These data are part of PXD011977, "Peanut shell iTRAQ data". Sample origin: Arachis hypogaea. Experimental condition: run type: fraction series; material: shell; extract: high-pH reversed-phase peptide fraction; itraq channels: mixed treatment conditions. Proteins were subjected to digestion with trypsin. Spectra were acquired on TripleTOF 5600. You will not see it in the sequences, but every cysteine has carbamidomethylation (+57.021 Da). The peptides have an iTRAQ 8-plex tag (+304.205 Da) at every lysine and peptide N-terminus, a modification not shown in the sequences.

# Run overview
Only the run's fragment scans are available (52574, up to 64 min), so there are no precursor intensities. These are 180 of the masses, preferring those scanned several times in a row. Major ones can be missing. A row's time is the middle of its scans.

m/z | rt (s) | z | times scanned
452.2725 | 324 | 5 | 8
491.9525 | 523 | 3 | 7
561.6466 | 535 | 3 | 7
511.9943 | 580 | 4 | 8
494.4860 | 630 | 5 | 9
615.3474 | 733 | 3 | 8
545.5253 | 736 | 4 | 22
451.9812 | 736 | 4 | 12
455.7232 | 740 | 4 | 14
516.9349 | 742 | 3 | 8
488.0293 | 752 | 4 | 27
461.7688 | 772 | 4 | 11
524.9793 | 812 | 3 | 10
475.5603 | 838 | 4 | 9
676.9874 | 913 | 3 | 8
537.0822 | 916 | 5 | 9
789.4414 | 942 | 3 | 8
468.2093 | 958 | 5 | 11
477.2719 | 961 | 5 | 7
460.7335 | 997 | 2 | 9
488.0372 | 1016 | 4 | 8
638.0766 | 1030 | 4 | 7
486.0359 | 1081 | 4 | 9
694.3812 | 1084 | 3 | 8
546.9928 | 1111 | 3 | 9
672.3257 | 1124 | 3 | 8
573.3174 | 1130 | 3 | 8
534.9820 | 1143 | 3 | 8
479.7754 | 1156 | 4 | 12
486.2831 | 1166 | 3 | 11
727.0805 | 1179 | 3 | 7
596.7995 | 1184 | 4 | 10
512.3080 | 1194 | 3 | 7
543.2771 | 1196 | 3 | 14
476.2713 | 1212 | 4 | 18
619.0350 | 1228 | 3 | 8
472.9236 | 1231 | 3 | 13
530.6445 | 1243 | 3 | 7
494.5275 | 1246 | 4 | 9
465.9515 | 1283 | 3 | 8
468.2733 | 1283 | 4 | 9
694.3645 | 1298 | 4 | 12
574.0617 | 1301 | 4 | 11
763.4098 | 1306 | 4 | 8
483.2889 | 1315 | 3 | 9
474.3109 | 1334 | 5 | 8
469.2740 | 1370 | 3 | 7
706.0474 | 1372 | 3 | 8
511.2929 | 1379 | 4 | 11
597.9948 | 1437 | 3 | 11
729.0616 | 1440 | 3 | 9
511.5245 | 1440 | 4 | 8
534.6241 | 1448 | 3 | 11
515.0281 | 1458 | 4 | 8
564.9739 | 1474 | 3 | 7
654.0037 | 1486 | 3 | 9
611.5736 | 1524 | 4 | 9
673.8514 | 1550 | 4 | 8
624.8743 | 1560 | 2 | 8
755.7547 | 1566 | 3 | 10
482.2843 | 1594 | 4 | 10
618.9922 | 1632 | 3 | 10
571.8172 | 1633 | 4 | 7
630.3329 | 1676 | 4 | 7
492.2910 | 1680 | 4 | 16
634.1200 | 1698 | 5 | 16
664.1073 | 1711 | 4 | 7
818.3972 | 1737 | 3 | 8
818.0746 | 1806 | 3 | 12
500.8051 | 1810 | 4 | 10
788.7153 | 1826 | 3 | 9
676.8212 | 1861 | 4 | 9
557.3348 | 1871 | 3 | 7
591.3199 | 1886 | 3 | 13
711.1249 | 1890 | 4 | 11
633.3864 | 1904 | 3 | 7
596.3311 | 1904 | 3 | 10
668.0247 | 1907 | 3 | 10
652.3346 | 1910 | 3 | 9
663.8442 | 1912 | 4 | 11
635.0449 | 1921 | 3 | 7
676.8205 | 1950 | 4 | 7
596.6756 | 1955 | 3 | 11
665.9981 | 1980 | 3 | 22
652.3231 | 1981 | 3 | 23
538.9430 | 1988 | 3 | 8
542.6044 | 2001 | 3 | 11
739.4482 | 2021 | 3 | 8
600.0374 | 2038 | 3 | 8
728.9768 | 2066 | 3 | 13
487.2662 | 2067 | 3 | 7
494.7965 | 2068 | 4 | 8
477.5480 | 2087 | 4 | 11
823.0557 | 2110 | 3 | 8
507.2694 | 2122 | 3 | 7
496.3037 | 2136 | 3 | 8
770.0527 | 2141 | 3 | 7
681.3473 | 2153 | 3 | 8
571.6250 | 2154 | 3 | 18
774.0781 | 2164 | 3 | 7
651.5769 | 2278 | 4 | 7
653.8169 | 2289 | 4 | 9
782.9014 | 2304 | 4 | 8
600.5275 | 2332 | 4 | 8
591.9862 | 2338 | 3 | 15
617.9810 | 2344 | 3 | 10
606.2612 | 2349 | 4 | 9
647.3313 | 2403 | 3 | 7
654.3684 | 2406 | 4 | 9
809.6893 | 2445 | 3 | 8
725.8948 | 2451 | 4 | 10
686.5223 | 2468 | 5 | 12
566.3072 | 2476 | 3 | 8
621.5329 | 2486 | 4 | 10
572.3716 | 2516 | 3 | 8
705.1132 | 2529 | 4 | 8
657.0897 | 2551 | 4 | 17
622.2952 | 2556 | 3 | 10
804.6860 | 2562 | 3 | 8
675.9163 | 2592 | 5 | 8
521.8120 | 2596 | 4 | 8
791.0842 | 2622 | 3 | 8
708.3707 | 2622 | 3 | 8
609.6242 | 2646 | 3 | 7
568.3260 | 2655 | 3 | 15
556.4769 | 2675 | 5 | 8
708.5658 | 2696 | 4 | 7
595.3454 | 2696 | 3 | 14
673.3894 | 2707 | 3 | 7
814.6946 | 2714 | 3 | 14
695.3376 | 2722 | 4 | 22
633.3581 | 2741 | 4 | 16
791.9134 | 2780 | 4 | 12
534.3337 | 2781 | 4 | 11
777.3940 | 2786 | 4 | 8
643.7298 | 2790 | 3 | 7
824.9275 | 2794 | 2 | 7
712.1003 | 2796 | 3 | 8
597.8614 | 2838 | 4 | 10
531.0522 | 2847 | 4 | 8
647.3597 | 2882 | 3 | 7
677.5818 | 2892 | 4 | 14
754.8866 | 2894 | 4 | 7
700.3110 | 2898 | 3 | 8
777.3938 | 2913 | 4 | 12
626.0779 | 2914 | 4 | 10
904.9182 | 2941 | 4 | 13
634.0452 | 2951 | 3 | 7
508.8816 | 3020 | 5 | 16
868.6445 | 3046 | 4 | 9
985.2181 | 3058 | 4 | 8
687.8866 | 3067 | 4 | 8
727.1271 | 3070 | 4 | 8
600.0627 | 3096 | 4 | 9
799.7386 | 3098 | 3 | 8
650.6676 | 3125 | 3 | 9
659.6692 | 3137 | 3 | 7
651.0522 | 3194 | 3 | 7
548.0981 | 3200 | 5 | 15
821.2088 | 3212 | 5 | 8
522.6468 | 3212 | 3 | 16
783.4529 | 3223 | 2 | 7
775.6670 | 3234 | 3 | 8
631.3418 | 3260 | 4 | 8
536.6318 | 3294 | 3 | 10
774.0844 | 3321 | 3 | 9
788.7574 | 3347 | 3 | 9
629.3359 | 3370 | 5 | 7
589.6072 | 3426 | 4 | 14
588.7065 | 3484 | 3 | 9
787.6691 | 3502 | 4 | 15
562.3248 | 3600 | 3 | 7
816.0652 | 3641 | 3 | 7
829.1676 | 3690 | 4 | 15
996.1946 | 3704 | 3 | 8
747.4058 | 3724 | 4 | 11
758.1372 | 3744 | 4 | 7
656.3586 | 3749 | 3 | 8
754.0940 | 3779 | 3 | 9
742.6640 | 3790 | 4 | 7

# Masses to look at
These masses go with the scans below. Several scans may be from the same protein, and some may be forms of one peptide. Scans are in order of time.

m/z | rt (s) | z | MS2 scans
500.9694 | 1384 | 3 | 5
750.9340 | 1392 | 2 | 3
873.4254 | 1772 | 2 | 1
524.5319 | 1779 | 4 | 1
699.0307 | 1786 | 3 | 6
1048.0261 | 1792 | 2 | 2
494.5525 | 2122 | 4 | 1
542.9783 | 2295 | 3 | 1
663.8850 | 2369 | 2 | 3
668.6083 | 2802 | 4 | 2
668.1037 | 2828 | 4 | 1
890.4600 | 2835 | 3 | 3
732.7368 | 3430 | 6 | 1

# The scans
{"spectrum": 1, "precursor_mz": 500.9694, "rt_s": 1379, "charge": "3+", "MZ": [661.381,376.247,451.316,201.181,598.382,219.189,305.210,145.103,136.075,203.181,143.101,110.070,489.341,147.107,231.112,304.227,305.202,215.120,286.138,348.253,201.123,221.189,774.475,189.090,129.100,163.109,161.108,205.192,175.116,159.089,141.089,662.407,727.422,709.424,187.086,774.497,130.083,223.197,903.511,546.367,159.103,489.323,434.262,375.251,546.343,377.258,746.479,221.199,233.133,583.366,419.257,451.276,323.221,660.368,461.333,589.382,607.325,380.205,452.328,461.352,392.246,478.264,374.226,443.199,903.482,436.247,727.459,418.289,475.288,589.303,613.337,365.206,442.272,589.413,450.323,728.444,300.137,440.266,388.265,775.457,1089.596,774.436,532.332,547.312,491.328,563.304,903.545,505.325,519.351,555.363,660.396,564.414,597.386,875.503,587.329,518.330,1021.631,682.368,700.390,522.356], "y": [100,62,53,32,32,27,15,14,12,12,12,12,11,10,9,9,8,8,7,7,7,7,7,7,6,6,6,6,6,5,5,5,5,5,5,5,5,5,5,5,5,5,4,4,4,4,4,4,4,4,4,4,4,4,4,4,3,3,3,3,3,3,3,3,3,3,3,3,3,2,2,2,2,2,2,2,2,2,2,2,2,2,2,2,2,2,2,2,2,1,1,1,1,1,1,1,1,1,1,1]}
Fragment ions: y1 = 451.32, y2 = 598.38, y3 = 727.42, y5++ = 478.26, b1 = 376.25, b2 = 489.34, b4 = 661.38, b5 = 774.48, b6 = 903.51, y3-H2O = 709.42, a1 = 348.25, a2 = 461.33, IGD internal = 286.14, intact tag = 305.21
Best match: AIGDIEFK (prob. 99%)
From: protein-serine/threonine phosphatase (Ahy_A09g046720, A0A445BQQ2)

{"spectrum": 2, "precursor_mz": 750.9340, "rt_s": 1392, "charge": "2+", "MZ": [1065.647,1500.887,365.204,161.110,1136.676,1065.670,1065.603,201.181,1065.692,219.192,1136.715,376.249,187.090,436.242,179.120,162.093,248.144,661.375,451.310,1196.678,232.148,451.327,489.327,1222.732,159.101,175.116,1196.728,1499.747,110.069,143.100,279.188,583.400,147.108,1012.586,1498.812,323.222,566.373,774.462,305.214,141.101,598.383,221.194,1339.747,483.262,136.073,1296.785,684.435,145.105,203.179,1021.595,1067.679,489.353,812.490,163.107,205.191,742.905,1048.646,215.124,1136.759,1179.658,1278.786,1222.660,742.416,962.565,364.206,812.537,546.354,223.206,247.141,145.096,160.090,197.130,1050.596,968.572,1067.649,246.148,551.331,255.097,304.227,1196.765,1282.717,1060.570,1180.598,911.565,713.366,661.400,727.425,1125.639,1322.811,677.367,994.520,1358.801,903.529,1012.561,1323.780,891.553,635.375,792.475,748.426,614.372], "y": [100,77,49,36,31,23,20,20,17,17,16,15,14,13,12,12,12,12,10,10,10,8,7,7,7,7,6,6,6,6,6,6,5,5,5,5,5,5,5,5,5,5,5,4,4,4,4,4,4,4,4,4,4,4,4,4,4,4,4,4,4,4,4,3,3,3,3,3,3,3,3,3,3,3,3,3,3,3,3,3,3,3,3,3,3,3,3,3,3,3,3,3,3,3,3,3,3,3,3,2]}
The same neutral mass as scan 1, at another charge and at about the same time. Recurring here: scan 1's b1, b4, b5, y1, y2 and y3.
Fragment ions: y1 = 451.31, y2 = 598.38, y3 = 727.43, y6 = 1012.56, y7 = 1125.64, b1 = 376.25, b2 = 489.33, b3 = 546.35, b4 = 661.38, b5 = 774.46, b7 = 1050.60, prec-NH3++ = 742.42, prec = 1500.89
Best match: AIGDIEFK (prob. 90%)
From: protein-serine/threonine phosphatase (Ahy_A09g046720, A0A445BQQ2)

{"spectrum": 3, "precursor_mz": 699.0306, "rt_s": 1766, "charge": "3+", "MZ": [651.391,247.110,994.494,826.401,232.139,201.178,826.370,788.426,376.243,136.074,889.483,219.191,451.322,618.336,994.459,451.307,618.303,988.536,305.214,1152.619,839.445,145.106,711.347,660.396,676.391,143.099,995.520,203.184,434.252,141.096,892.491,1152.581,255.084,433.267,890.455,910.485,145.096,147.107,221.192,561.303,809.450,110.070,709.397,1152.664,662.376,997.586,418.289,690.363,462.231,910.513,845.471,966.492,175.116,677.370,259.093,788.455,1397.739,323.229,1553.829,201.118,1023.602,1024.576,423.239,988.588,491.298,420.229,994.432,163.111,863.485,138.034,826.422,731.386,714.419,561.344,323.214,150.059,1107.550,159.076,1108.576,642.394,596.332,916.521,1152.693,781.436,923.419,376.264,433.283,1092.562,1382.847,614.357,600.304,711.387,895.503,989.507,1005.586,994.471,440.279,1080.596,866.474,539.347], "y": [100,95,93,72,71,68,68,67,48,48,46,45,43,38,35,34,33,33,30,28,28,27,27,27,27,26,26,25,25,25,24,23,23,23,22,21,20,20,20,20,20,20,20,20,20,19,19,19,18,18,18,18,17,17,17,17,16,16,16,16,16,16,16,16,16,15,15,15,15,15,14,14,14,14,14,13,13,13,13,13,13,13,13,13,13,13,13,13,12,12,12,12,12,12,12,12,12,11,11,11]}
Fragment ions: y1 = 175.12, y2 = 232.14, y5 = 561.30, y7 = 731.39, y8 = 788.43, y9 = 889.48, y10 = 988.54, b1 = 376.24, b2 = 433.27, b3 = 596.33, b4 = 711.35, b5 = 826.40, b6 = 923.42, b7 = 994.47, b8 = 1107.55, y6-H2O = 600.30, imm. Y = 136.07
Best match: AGYDDPAIVTGIGTIDGR (prob. 99%)
From: acetyl-CoA carboxytransferase (accA1, E6Y6R8)

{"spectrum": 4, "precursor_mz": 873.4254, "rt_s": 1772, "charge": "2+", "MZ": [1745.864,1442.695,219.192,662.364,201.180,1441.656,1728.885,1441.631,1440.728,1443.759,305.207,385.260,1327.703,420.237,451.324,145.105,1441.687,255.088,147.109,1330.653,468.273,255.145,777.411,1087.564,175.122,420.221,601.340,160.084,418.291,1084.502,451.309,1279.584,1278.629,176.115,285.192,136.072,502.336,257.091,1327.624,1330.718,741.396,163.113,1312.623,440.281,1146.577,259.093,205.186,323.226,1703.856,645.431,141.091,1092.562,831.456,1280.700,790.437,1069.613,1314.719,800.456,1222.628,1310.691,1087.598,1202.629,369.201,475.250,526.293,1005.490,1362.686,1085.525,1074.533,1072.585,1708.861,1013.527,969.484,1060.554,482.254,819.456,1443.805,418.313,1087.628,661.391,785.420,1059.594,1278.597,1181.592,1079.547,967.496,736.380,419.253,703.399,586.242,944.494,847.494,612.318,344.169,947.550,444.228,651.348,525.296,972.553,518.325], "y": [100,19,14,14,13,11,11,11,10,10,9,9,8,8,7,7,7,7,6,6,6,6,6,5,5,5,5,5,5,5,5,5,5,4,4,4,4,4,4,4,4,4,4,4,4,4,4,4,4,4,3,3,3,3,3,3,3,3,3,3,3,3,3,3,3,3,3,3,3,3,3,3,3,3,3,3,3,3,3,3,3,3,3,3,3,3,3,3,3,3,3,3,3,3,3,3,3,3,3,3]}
Fragment ions: y6 = 662.36, y9 = 1005.49, y12 = 1278.60, b1 = 468.27, b2 = 525.30, b3 = 612.32, b6 = 969.48, b7 = 1084.50, b9 = 1330.65, y2-NH3 = 255.15, b9-H2O = 1312.62, a1 = 440.28, prec = 1745.86
Best match: YGSELDDFVSGPR (prob. 90%)
From: PHD-type domain-containing protein (Ahy_B08g090236, A0A444XZR9)

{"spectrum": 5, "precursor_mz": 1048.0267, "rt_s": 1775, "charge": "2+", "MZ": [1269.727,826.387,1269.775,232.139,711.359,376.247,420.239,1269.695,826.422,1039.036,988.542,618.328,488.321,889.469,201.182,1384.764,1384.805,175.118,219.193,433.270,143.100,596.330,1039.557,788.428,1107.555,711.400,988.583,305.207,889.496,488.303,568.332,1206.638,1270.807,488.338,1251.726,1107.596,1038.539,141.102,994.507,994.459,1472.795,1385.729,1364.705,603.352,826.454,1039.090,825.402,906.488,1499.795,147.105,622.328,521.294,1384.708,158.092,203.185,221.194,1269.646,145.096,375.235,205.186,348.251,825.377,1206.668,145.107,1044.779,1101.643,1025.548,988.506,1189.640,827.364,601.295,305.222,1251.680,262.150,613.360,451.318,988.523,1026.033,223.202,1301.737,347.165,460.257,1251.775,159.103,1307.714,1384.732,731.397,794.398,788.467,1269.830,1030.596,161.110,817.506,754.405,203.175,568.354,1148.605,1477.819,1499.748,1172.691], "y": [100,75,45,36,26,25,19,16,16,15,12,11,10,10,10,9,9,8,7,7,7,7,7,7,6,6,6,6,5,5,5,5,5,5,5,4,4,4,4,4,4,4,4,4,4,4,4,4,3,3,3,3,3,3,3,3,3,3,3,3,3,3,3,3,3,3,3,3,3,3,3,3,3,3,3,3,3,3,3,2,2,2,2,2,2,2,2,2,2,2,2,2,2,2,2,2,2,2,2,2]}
The same neutral mass as scan 3, in a different charge state and at about the same time. Shared peaks include that scan's b7, b8, y1, y2, y7, y8, y9 and y10.
Fragment ions: y1 = 175.12, y2 = 232.14, y3 = 347.17, y4 = 460.26, y6 = 618.33, y7 = 731.40, y8 = 788.43, y9 = 889.47, y10 = 988.54, y11 = 1101.64, y13 = 1269.73, y14 = 1384.73, y15 = 1499.75, b1 = 376.25, b2 = 433.27, b3 = 596.33, b4 = 711.36, b5 = 826.39, b7 = 994.46, b8 = 1107.56, b9 = 1206.64, b11 = 1364.71, y1-NH3 = 158.09, y6-NH3 = 601.30, y13-H2O = 1251.73, a1 = 348.25, a3 = 568.33, prec-H2O++ = 1039.04, prec-NH3++ = 1039.56
Best match: AGYDDPAIVTGIGTIDGR (prob. 99%)
From: acetyl-CoA carboxytransferase (accA1, E6Y6R8)

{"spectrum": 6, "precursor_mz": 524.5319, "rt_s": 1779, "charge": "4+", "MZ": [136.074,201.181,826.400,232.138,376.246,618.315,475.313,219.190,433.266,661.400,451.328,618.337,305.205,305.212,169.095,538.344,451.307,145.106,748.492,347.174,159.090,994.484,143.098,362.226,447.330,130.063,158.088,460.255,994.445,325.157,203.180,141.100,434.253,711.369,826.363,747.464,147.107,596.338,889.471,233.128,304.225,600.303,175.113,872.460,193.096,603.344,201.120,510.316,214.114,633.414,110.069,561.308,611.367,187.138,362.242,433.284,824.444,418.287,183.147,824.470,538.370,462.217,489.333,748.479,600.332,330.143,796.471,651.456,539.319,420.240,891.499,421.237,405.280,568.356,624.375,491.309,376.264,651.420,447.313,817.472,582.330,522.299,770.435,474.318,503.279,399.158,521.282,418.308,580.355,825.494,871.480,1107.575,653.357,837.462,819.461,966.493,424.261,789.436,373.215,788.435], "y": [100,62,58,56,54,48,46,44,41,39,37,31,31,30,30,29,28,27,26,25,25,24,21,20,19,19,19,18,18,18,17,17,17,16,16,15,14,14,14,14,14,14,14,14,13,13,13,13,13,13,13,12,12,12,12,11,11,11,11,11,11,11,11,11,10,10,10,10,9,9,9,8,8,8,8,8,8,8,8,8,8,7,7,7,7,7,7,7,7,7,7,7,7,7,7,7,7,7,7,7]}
The same neutral mass as scan 3, at another charge and at about the same time. Shared peaks include scan 3's b3, b5, b7, b8, y2, y5, y8 and y9.
Fragment ions: y2 = 232.14, y3 = 347.17, y4 = 460.26, y5 = 561.31, y6 = 618.32, y8 = 788.44, y9 = 889.47, b1 = 376.25, b2 = 433.27, b3 = 596.34, b4 = 711.37, b5 = 826.40, b7 = 994.48, b8 = 1107.58, y3-NH3 = 330.14, y6-H2O = 600.30, y8-H2O = 770.44, y9-H2O = 871.48, y9-NH3 = 872.46, a2 = 405.28, a7 = 966.49, PAIVTG internal = 539.32, imm. Y = 136.07, intact tag = 305.21, y8 iso1 = 789.44
Best match: AGYDDPAIVTGIGTIDGR (prob. 99%)
From: acetyl-CoA carboxytransferase (accA1, E6Y6R8)

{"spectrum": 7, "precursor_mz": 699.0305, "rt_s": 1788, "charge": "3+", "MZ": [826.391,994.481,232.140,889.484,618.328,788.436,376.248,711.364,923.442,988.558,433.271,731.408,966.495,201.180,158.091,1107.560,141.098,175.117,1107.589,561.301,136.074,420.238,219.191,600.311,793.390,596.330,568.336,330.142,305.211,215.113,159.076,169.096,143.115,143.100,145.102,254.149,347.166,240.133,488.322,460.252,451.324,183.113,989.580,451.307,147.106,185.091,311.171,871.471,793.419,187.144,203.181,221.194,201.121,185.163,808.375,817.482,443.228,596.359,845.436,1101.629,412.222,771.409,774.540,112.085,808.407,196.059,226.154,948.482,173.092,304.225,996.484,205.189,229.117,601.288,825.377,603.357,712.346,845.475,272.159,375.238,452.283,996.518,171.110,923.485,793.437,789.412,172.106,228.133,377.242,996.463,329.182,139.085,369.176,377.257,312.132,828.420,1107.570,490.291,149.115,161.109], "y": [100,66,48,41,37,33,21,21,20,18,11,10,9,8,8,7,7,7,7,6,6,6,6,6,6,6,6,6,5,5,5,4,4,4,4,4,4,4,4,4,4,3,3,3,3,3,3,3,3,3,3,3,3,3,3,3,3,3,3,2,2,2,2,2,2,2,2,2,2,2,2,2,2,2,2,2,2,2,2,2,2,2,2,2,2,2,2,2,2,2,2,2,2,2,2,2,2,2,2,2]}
Same precursor as scan 3 and at about the same time. The peaks in common include scan 3's b7, b8, y1, y2, y5, y8, y9 and y10.
Fragment ions: y1 = 175.12, y2 = 232.14, y3 = 347.17, y4 = 460.25, y5 = 561.30, y6 = 618.33, y7 = 731.41, y8 = 788.44, y9 = 889.48, y10 = 988.56, y11 = 1101.63, b1 = 376.25, b2 = 433.27, b3 = 596.33, b4 = 711.36, b5 = 826.39, b6 = 923.44, b7 = 994.48, b8 = 1107.56, y1-NH3 = 158.09, y2-NH3 = 215.11, y3-NH3 = 330.14, y4-NH3 = 443.23, y6-H2O = 600.31, y6-NH3 = 601.29, y8-NH3 = 771.41, y9-H2O = 871.47, b5-H2O = 808.38, a3 = 568.34, TG internal = 159.08, PA internal = 169.10, GIG internal = 228.13, ID internal = 229.12, TGI-H2O internal = 254.15, TGI internal = 272.16, TGIG internal = 329.18, imm. Y = 136.07, intact tag = 305.21
Best match: AGYDDPAIVTGIGTIDGR (prob. 99%)
From: acetyl-CoA carboxytransferase (accA1, E6Y6R8)

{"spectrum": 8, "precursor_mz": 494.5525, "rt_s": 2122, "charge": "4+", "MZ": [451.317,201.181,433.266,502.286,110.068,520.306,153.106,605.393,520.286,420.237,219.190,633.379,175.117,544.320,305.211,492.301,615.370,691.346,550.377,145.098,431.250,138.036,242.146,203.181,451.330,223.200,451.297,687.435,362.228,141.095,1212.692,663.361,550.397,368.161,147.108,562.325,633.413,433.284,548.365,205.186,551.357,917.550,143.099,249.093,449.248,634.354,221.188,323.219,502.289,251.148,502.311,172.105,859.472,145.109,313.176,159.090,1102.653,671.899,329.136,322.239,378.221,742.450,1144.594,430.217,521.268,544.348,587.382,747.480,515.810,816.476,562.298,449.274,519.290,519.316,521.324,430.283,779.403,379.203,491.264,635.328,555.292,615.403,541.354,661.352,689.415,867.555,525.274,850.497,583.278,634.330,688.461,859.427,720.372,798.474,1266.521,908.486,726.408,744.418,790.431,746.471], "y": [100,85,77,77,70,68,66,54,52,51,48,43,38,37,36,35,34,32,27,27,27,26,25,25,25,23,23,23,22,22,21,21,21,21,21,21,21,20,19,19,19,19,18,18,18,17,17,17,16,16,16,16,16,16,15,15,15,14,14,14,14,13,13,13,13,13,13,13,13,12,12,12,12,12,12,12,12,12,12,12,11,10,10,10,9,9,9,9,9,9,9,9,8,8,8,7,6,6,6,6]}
Fragment ions: y1 = 451.32, y2 = 550.38, y3 = 687.44, y4 = 816.48, y5 = 917.55, y6++ = 515.81, y8++ = 615.37, y9++ = 671.90, b1 = 433.27, b2 = 520.31, b3 = 633.38, b4 = 746.47, y4-H2O = 798.47, y8-NH3 = 1212.69, b2-H2O = 502.29, a2 = 492.30, a3 = 605.39, imm. H = 110.07, intact tag = 305.21
Best match: QSLLQALTEHVK (prob. 99%)
From: Protein CutA (Ahy_A08g038518, A0A445BTN8)

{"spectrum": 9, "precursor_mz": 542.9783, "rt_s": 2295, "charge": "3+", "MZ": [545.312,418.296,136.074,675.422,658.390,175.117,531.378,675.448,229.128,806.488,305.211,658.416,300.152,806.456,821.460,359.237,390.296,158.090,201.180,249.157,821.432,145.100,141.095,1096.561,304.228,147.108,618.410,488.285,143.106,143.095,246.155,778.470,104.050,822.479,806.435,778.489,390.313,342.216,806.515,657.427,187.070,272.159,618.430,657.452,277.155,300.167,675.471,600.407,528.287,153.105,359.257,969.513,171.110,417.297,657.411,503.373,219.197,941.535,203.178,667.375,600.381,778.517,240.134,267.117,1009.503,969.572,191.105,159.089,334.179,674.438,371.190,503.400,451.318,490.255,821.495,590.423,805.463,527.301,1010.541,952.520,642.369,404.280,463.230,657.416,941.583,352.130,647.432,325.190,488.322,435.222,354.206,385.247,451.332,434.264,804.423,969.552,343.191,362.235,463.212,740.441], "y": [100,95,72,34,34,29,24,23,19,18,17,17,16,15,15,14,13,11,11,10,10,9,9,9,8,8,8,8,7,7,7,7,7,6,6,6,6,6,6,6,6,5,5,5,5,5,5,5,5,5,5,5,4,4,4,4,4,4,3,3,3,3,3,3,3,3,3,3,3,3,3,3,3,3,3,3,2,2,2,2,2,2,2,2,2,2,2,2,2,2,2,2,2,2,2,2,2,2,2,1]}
Fragment ions: y1 = 175.12, y2 = 246.16, y3 = 359.24, y4 = 488.29, y5 = 545.31, y6 = 658.39, y7 = 821.46, y9 = 1009.50, y10 = 1096.56, b1 = 418.30, b2 = 531.38, b3 = 618.41, b4 = 675.42, b5 = 806.49, b6 = 969.55, y1-NH3 = 158.09, y2-NH3 = 229.13, y3-NH3 = 342.22, y5-H2O = 527.30, y5-NH3 = 528.29, y7-NH3 = 804.42, b3-H2O = 600.41, b4-H2O = 657.43, a1 = 390.30, a3 = 590.42, a6 = 941.54, GE internal = 187.07, YL-CO internal = 249.16, YL internal = 277.16, LGE internal = 300.15, GMY internal = 352.13, GEIA internal = 371.19, imm. M = 104.05, imm. Y = 136.07, intact tag = 305.21
Best match: LISGMYLGEIAR (prob. 99%)
From: Phosphotransferase (Ahy_B05g074721, A0A444YZK1)

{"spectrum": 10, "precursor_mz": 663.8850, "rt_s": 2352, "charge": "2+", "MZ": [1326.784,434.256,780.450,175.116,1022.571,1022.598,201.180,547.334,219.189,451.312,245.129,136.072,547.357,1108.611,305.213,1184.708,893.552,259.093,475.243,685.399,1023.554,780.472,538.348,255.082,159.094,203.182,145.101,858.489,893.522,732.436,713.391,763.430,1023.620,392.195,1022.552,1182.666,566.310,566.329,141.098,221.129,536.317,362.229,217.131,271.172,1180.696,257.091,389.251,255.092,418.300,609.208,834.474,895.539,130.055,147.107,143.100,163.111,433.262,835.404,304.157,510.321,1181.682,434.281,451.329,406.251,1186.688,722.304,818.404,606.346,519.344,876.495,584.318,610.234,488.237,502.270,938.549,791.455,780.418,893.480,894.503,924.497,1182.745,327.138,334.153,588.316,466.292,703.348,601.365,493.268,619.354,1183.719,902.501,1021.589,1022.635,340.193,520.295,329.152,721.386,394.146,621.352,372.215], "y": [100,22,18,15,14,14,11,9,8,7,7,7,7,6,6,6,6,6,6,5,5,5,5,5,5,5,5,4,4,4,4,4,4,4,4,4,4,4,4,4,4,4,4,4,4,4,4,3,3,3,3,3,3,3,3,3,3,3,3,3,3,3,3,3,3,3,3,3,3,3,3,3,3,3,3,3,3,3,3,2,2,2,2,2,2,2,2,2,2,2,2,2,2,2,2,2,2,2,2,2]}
Fragment ions: y1 = 175.12, y3 = 389.25, y4 = 536.32, y6 = 780.45, y7 = 893.52, b1 = 434.26, b2 = 547.33, b4 = 791.46, y2-NH3 = 271.17, y7-NH3 = 876.50, a2 = 519.34, intact tag = 305.21
Best match: ELPFFTLR (prob. 90%)
From: J domain-containing protein (Ahy_A08g041303, A0A445C2B4)

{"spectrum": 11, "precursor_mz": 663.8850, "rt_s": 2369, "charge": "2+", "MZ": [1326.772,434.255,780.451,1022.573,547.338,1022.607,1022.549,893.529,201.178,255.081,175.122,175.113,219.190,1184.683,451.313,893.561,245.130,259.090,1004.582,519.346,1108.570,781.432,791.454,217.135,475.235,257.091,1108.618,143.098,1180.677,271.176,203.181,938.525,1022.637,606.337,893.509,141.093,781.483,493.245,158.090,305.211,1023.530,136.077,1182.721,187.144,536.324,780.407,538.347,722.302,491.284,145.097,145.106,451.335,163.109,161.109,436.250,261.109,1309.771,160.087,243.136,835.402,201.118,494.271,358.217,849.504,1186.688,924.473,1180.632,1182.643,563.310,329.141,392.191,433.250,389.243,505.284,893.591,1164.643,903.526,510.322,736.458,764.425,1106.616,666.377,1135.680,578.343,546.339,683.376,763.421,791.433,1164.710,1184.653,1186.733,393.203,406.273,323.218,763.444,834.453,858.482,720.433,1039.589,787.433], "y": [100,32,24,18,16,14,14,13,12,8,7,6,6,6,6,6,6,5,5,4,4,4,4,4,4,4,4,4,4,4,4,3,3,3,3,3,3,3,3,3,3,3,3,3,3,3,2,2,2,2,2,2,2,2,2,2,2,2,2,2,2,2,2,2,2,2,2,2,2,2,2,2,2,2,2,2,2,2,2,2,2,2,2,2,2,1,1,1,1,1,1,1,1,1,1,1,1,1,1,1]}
Same precursor as scan 10 and at about the same time. Shared peaks include scan 10's b1, b2, b4, y1, y4, y6 and y7.
Fragment ions: y1 = 175.12, y4 = 536.32, y5 = 683.38, y6 = 780.45, y7 = 893.53, b1 = 434.26, b2 = 547.34, b4 = 791.45, b5 = 938.53, b6 = 1039.59, y1-NH3 = 158.09, y2-NH3 = 271.18, y6-NH3 = 763.42, a2 = 519.35, prec = 1326.77, PFFT internal = 493.25, LPFF internal = 505.28, intact tag = 305.21
Best match: ELPFFTLR (prob. 99%)
From: J domain-containing protein (Ahy_A08g041303, A0A445C2B4)

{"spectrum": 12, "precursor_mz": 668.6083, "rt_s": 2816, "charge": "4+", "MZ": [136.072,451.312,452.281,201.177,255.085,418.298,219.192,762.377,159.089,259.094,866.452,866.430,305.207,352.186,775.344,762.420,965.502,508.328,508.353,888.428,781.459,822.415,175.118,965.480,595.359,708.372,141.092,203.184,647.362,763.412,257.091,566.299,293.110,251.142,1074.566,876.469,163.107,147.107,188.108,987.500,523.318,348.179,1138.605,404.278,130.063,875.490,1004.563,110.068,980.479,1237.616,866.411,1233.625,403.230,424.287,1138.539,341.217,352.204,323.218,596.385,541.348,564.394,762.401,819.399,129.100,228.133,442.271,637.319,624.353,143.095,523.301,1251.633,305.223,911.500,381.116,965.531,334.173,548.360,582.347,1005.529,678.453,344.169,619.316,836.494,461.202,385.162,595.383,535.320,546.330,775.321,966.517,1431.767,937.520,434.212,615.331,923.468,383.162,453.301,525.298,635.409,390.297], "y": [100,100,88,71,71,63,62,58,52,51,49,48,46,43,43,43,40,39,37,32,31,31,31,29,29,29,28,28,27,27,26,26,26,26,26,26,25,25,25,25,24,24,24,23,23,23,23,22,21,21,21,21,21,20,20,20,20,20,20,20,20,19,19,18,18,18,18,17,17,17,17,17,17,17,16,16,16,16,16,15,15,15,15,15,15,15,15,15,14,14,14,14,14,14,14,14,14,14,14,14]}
Fragment ions: y1 = 175.12, y3 = 403.23, y4 = 566.30, y5 = 637.32, y6 = 708.37, y7 = 822.42, y8 = 923.47, y9 = 980.48, y11 = 1138.54, y12 = 1251.63, b1 = 452.28, b5 = 866.43, b6 = 965.50, y5-H2O = 619.32, y12-H2O = 1233.63, a1 = 424.29, a3 = 595.36
Best match: FGNQDVIAGVILGTGTNAAYVER via the M+2 peak (prob. 99%)
From: Phosphotransferase (Ahy_B05g074721, A0A444YZK1)

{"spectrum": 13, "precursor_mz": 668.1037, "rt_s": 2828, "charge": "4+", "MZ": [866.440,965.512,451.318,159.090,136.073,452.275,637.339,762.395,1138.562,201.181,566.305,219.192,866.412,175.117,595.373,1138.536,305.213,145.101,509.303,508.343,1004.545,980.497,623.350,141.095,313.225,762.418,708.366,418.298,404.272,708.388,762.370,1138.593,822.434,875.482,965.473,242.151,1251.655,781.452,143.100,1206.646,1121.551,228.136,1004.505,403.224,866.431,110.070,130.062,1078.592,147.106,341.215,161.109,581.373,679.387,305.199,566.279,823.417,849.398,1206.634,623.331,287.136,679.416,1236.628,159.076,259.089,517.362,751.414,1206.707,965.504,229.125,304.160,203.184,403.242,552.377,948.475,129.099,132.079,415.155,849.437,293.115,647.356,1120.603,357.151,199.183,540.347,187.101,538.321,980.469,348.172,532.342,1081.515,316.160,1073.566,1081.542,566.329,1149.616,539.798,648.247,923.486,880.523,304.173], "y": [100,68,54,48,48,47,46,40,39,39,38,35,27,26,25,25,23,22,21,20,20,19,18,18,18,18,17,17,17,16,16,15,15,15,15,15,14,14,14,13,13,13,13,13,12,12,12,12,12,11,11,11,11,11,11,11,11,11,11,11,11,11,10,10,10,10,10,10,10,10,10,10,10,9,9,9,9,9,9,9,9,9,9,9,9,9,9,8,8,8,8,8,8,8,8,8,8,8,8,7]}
Fragment ions: y1 = 175.12, y2 = 304.16, y3 = 403.22, y5 = 637.34, y6 = 708.37, y9 = 980.47, y10 = 1081.52, y11 = 1138.54, y12 = 1251.66, b1 = 452.28, b2 = 509.30, b3 = 623.35, b4 = 751.41, b5 = 866.43, b6 = 965.50, b7 = 1078.59, b8 = 1149.62, b9 = 1206.65, y2-NH3 = 287.14, b5-NH3 = 849.40, b6-NH3 = 948.48, AGV internal = 228.14, IAG internal = 242.15, VIAG internal = 341.22, GNQD internal = 415.16, imm. Y = 136.07, intact tag = 305.21
Best match: FGNQDVIAGVILGTGTNAAYVER (prob. 99%)
From: Phosphotransferase (Ahy_B05g074721, A0A444YZK1)
Likely interfering peptide: INDDLEYSVEIYEWSGK [z=4] - y1 = 451.32, b2 = 532.34, y3 = 595.37, b4 = 762.40, y4 = 781.45, b5 = 875.48

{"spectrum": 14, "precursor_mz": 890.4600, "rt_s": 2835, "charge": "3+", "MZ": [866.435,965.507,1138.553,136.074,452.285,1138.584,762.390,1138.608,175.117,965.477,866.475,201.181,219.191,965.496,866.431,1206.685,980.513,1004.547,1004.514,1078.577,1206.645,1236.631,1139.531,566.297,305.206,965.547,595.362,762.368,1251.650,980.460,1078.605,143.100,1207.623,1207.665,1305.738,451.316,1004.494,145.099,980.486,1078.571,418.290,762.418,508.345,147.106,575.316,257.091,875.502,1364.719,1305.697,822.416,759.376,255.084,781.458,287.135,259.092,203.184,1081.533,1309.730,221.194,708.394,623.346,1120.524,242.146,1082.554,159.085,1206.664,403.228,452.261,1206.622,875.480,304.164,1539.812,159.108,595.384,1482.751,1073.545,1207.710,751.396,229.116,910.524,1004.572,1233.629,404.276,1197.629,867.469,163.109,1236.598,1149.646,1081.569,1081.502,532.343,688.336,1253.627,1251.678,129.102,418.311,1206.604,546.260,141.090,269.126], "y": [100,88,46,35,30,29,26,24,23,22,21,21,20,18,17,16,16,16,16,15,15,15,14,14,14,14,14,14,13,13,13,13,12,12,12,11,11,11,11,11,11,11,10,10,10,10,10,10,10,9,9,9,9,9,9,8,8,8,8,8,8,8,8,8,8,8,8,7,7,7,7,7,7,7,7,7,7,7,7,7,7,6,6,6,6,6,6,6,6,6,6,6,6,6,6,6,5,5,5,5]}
The same neutral mass as scan 13, at another charge and at about the same time. Shared peaks include that scan's b9, y1, y2, y3, y9, y10, y11 and y12.
Fragment ions: y1 = 175.12, y2 = 304.16, y3 = 403.23, y4 = 566.30, y7 = 822.42, y9 = 980.49, y10 = 1081.53, y11 = 1138.55, y12 = 1251.65, y13 = 1364.72, b1 = 452.29, b3 = 623.35, b4 = 751.40, b5 = 866.43, b6 = 965.50, b7 = 1078.58, b9 = 1206.65, b10 = 1305.70, y2-NH3 = 287.14, y11-H2O = 1120.52, y12-H2O = 1233.63, imm. Y = 136.07
Best match: FGNQDVIAGVILGTGTNAAYVER (prob. 99%)
From: Phosphotransferase (Ahy_B05g074721, A0A444YZK1)

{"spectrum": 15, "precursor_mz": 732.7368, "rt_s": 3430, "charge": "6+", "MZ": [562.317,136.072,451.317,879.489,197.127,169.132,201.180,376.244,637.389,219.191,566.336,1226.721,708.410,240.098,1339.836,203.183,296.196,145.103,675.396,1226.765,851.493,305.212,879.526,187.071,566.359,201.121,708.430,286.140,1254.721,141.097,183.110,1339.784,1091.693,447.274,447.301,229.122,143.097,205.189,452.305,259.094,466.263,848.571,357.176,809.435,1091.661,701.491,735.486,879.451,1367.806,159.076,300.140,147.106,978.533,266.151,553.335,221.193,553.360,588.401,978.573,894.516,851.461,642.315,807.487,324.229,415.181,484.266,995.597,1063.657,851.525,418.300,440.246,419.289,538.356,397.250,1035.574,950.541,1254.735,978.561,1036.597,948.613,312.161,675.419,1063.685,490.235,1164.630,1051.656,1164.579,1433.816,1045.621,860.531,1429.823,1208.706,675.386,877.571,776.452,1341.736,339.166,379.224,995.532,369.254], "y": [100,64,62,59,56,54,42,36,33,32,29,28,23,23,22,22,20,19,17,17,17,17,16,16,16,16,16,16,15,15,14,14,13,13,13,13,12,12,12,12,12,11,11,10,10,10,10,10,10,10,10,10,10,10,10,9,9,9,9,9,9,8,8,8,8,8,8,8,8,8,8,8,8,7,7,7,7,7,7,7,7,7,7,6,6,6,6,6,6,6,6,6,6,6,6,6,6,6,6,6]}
Fragment ions: y1 = 451.32, y2 = 566.34, y3 = 637.39, y4 = 708.41, y5 = 807.49, y6 = 894.52, b1 = 376.24, b3 = 562.32, b4 = 675.40, b6 = 879.49, b7 = 978.56, b8 = 1035.57, b9 = 1164.63, y7-NH3 = 978.53, y17-H2O++ = 995.60, a2 = 419.29, a6 = 851.49, DLG internal = 286.14, PVV internal = 296.20, PLI internal = 324.23, VEQ-H2O internal = 339.17, VEQ internal = 357.18, GEVE internal = 415.18, intact tag = 305.21
Best match: AADLGFVGEVEQVDPSVLRPLIASGYIPVVTSVAADK (prob. 90%)
From: acetylglutamate kinase (Ahy_B08g089610, A0A444XYC4)

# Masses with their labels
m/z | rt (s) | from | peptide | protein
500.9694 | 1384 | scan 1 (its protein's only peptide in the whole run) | AIGDIEFK | protein-serine/threonine phosphatase (A0A445BQQ2) (rests on one peptide)
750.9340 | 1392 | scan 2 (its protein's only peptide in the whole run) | AIGDIEFK | protein-serine/threonine phosphatase (A0A445BQQ2) (rests on one peptide)
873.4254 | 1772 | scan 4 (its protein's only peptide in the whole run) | YGSELDDFVSGPR | PHD-type domain-containing protein (A0A444XZR9) (rests on one peptide)
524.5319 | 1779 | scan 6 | AGYDDPAIVTGIGTIDGR | accA1
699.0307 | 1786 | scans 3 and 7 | AGYDDPAIVTGIGTIDGR | accA1
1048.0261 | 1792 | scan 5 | AGYDDPAIVTGIGTIDGR | accA1
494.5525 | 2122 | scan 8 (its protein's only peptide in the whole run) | QSLLQALTEHVK | Protein CutA (A0A445BTN8) (rests on one peptide)
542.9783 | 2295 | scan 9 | LISGMYLGEIAR | Phosphotransferase (A0A444YZK1)
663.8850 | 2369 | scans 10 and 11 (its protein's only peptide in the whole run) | ELPFFTLR | J domain-containing protein (A0A445C2B4) (rests on one peptide)
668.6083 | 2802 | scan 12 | FGNQDVIAGVILGTGTNAAYVER via the M+2 peak | Phosphotransferase (A0A444YZK1)
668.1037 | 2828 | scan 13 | FGNQDVIAGVILGTGTNAAYVER | Phosphotransferase (A0A444YZK1)
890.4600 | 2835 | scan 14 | FGNQDVIAGVILGTGTNAAYVER | Phosphotransferase (A0A444YZK1)
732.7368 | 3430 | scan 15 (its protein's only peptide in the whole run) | AADLGFVGEVEQVDPSVLRPLIASGYIPVVTSVAADK | acetylglutamate kinase (A0A444XYC4) (rests on one peptide)

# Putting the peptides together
- Scans 9, 12, 13 and 14: 2 peptides of Phosphotransferase (Ahy_B05g074721, A0A444YZK1). These scans cover residues 238-260 and 315-326 of its 496 residues.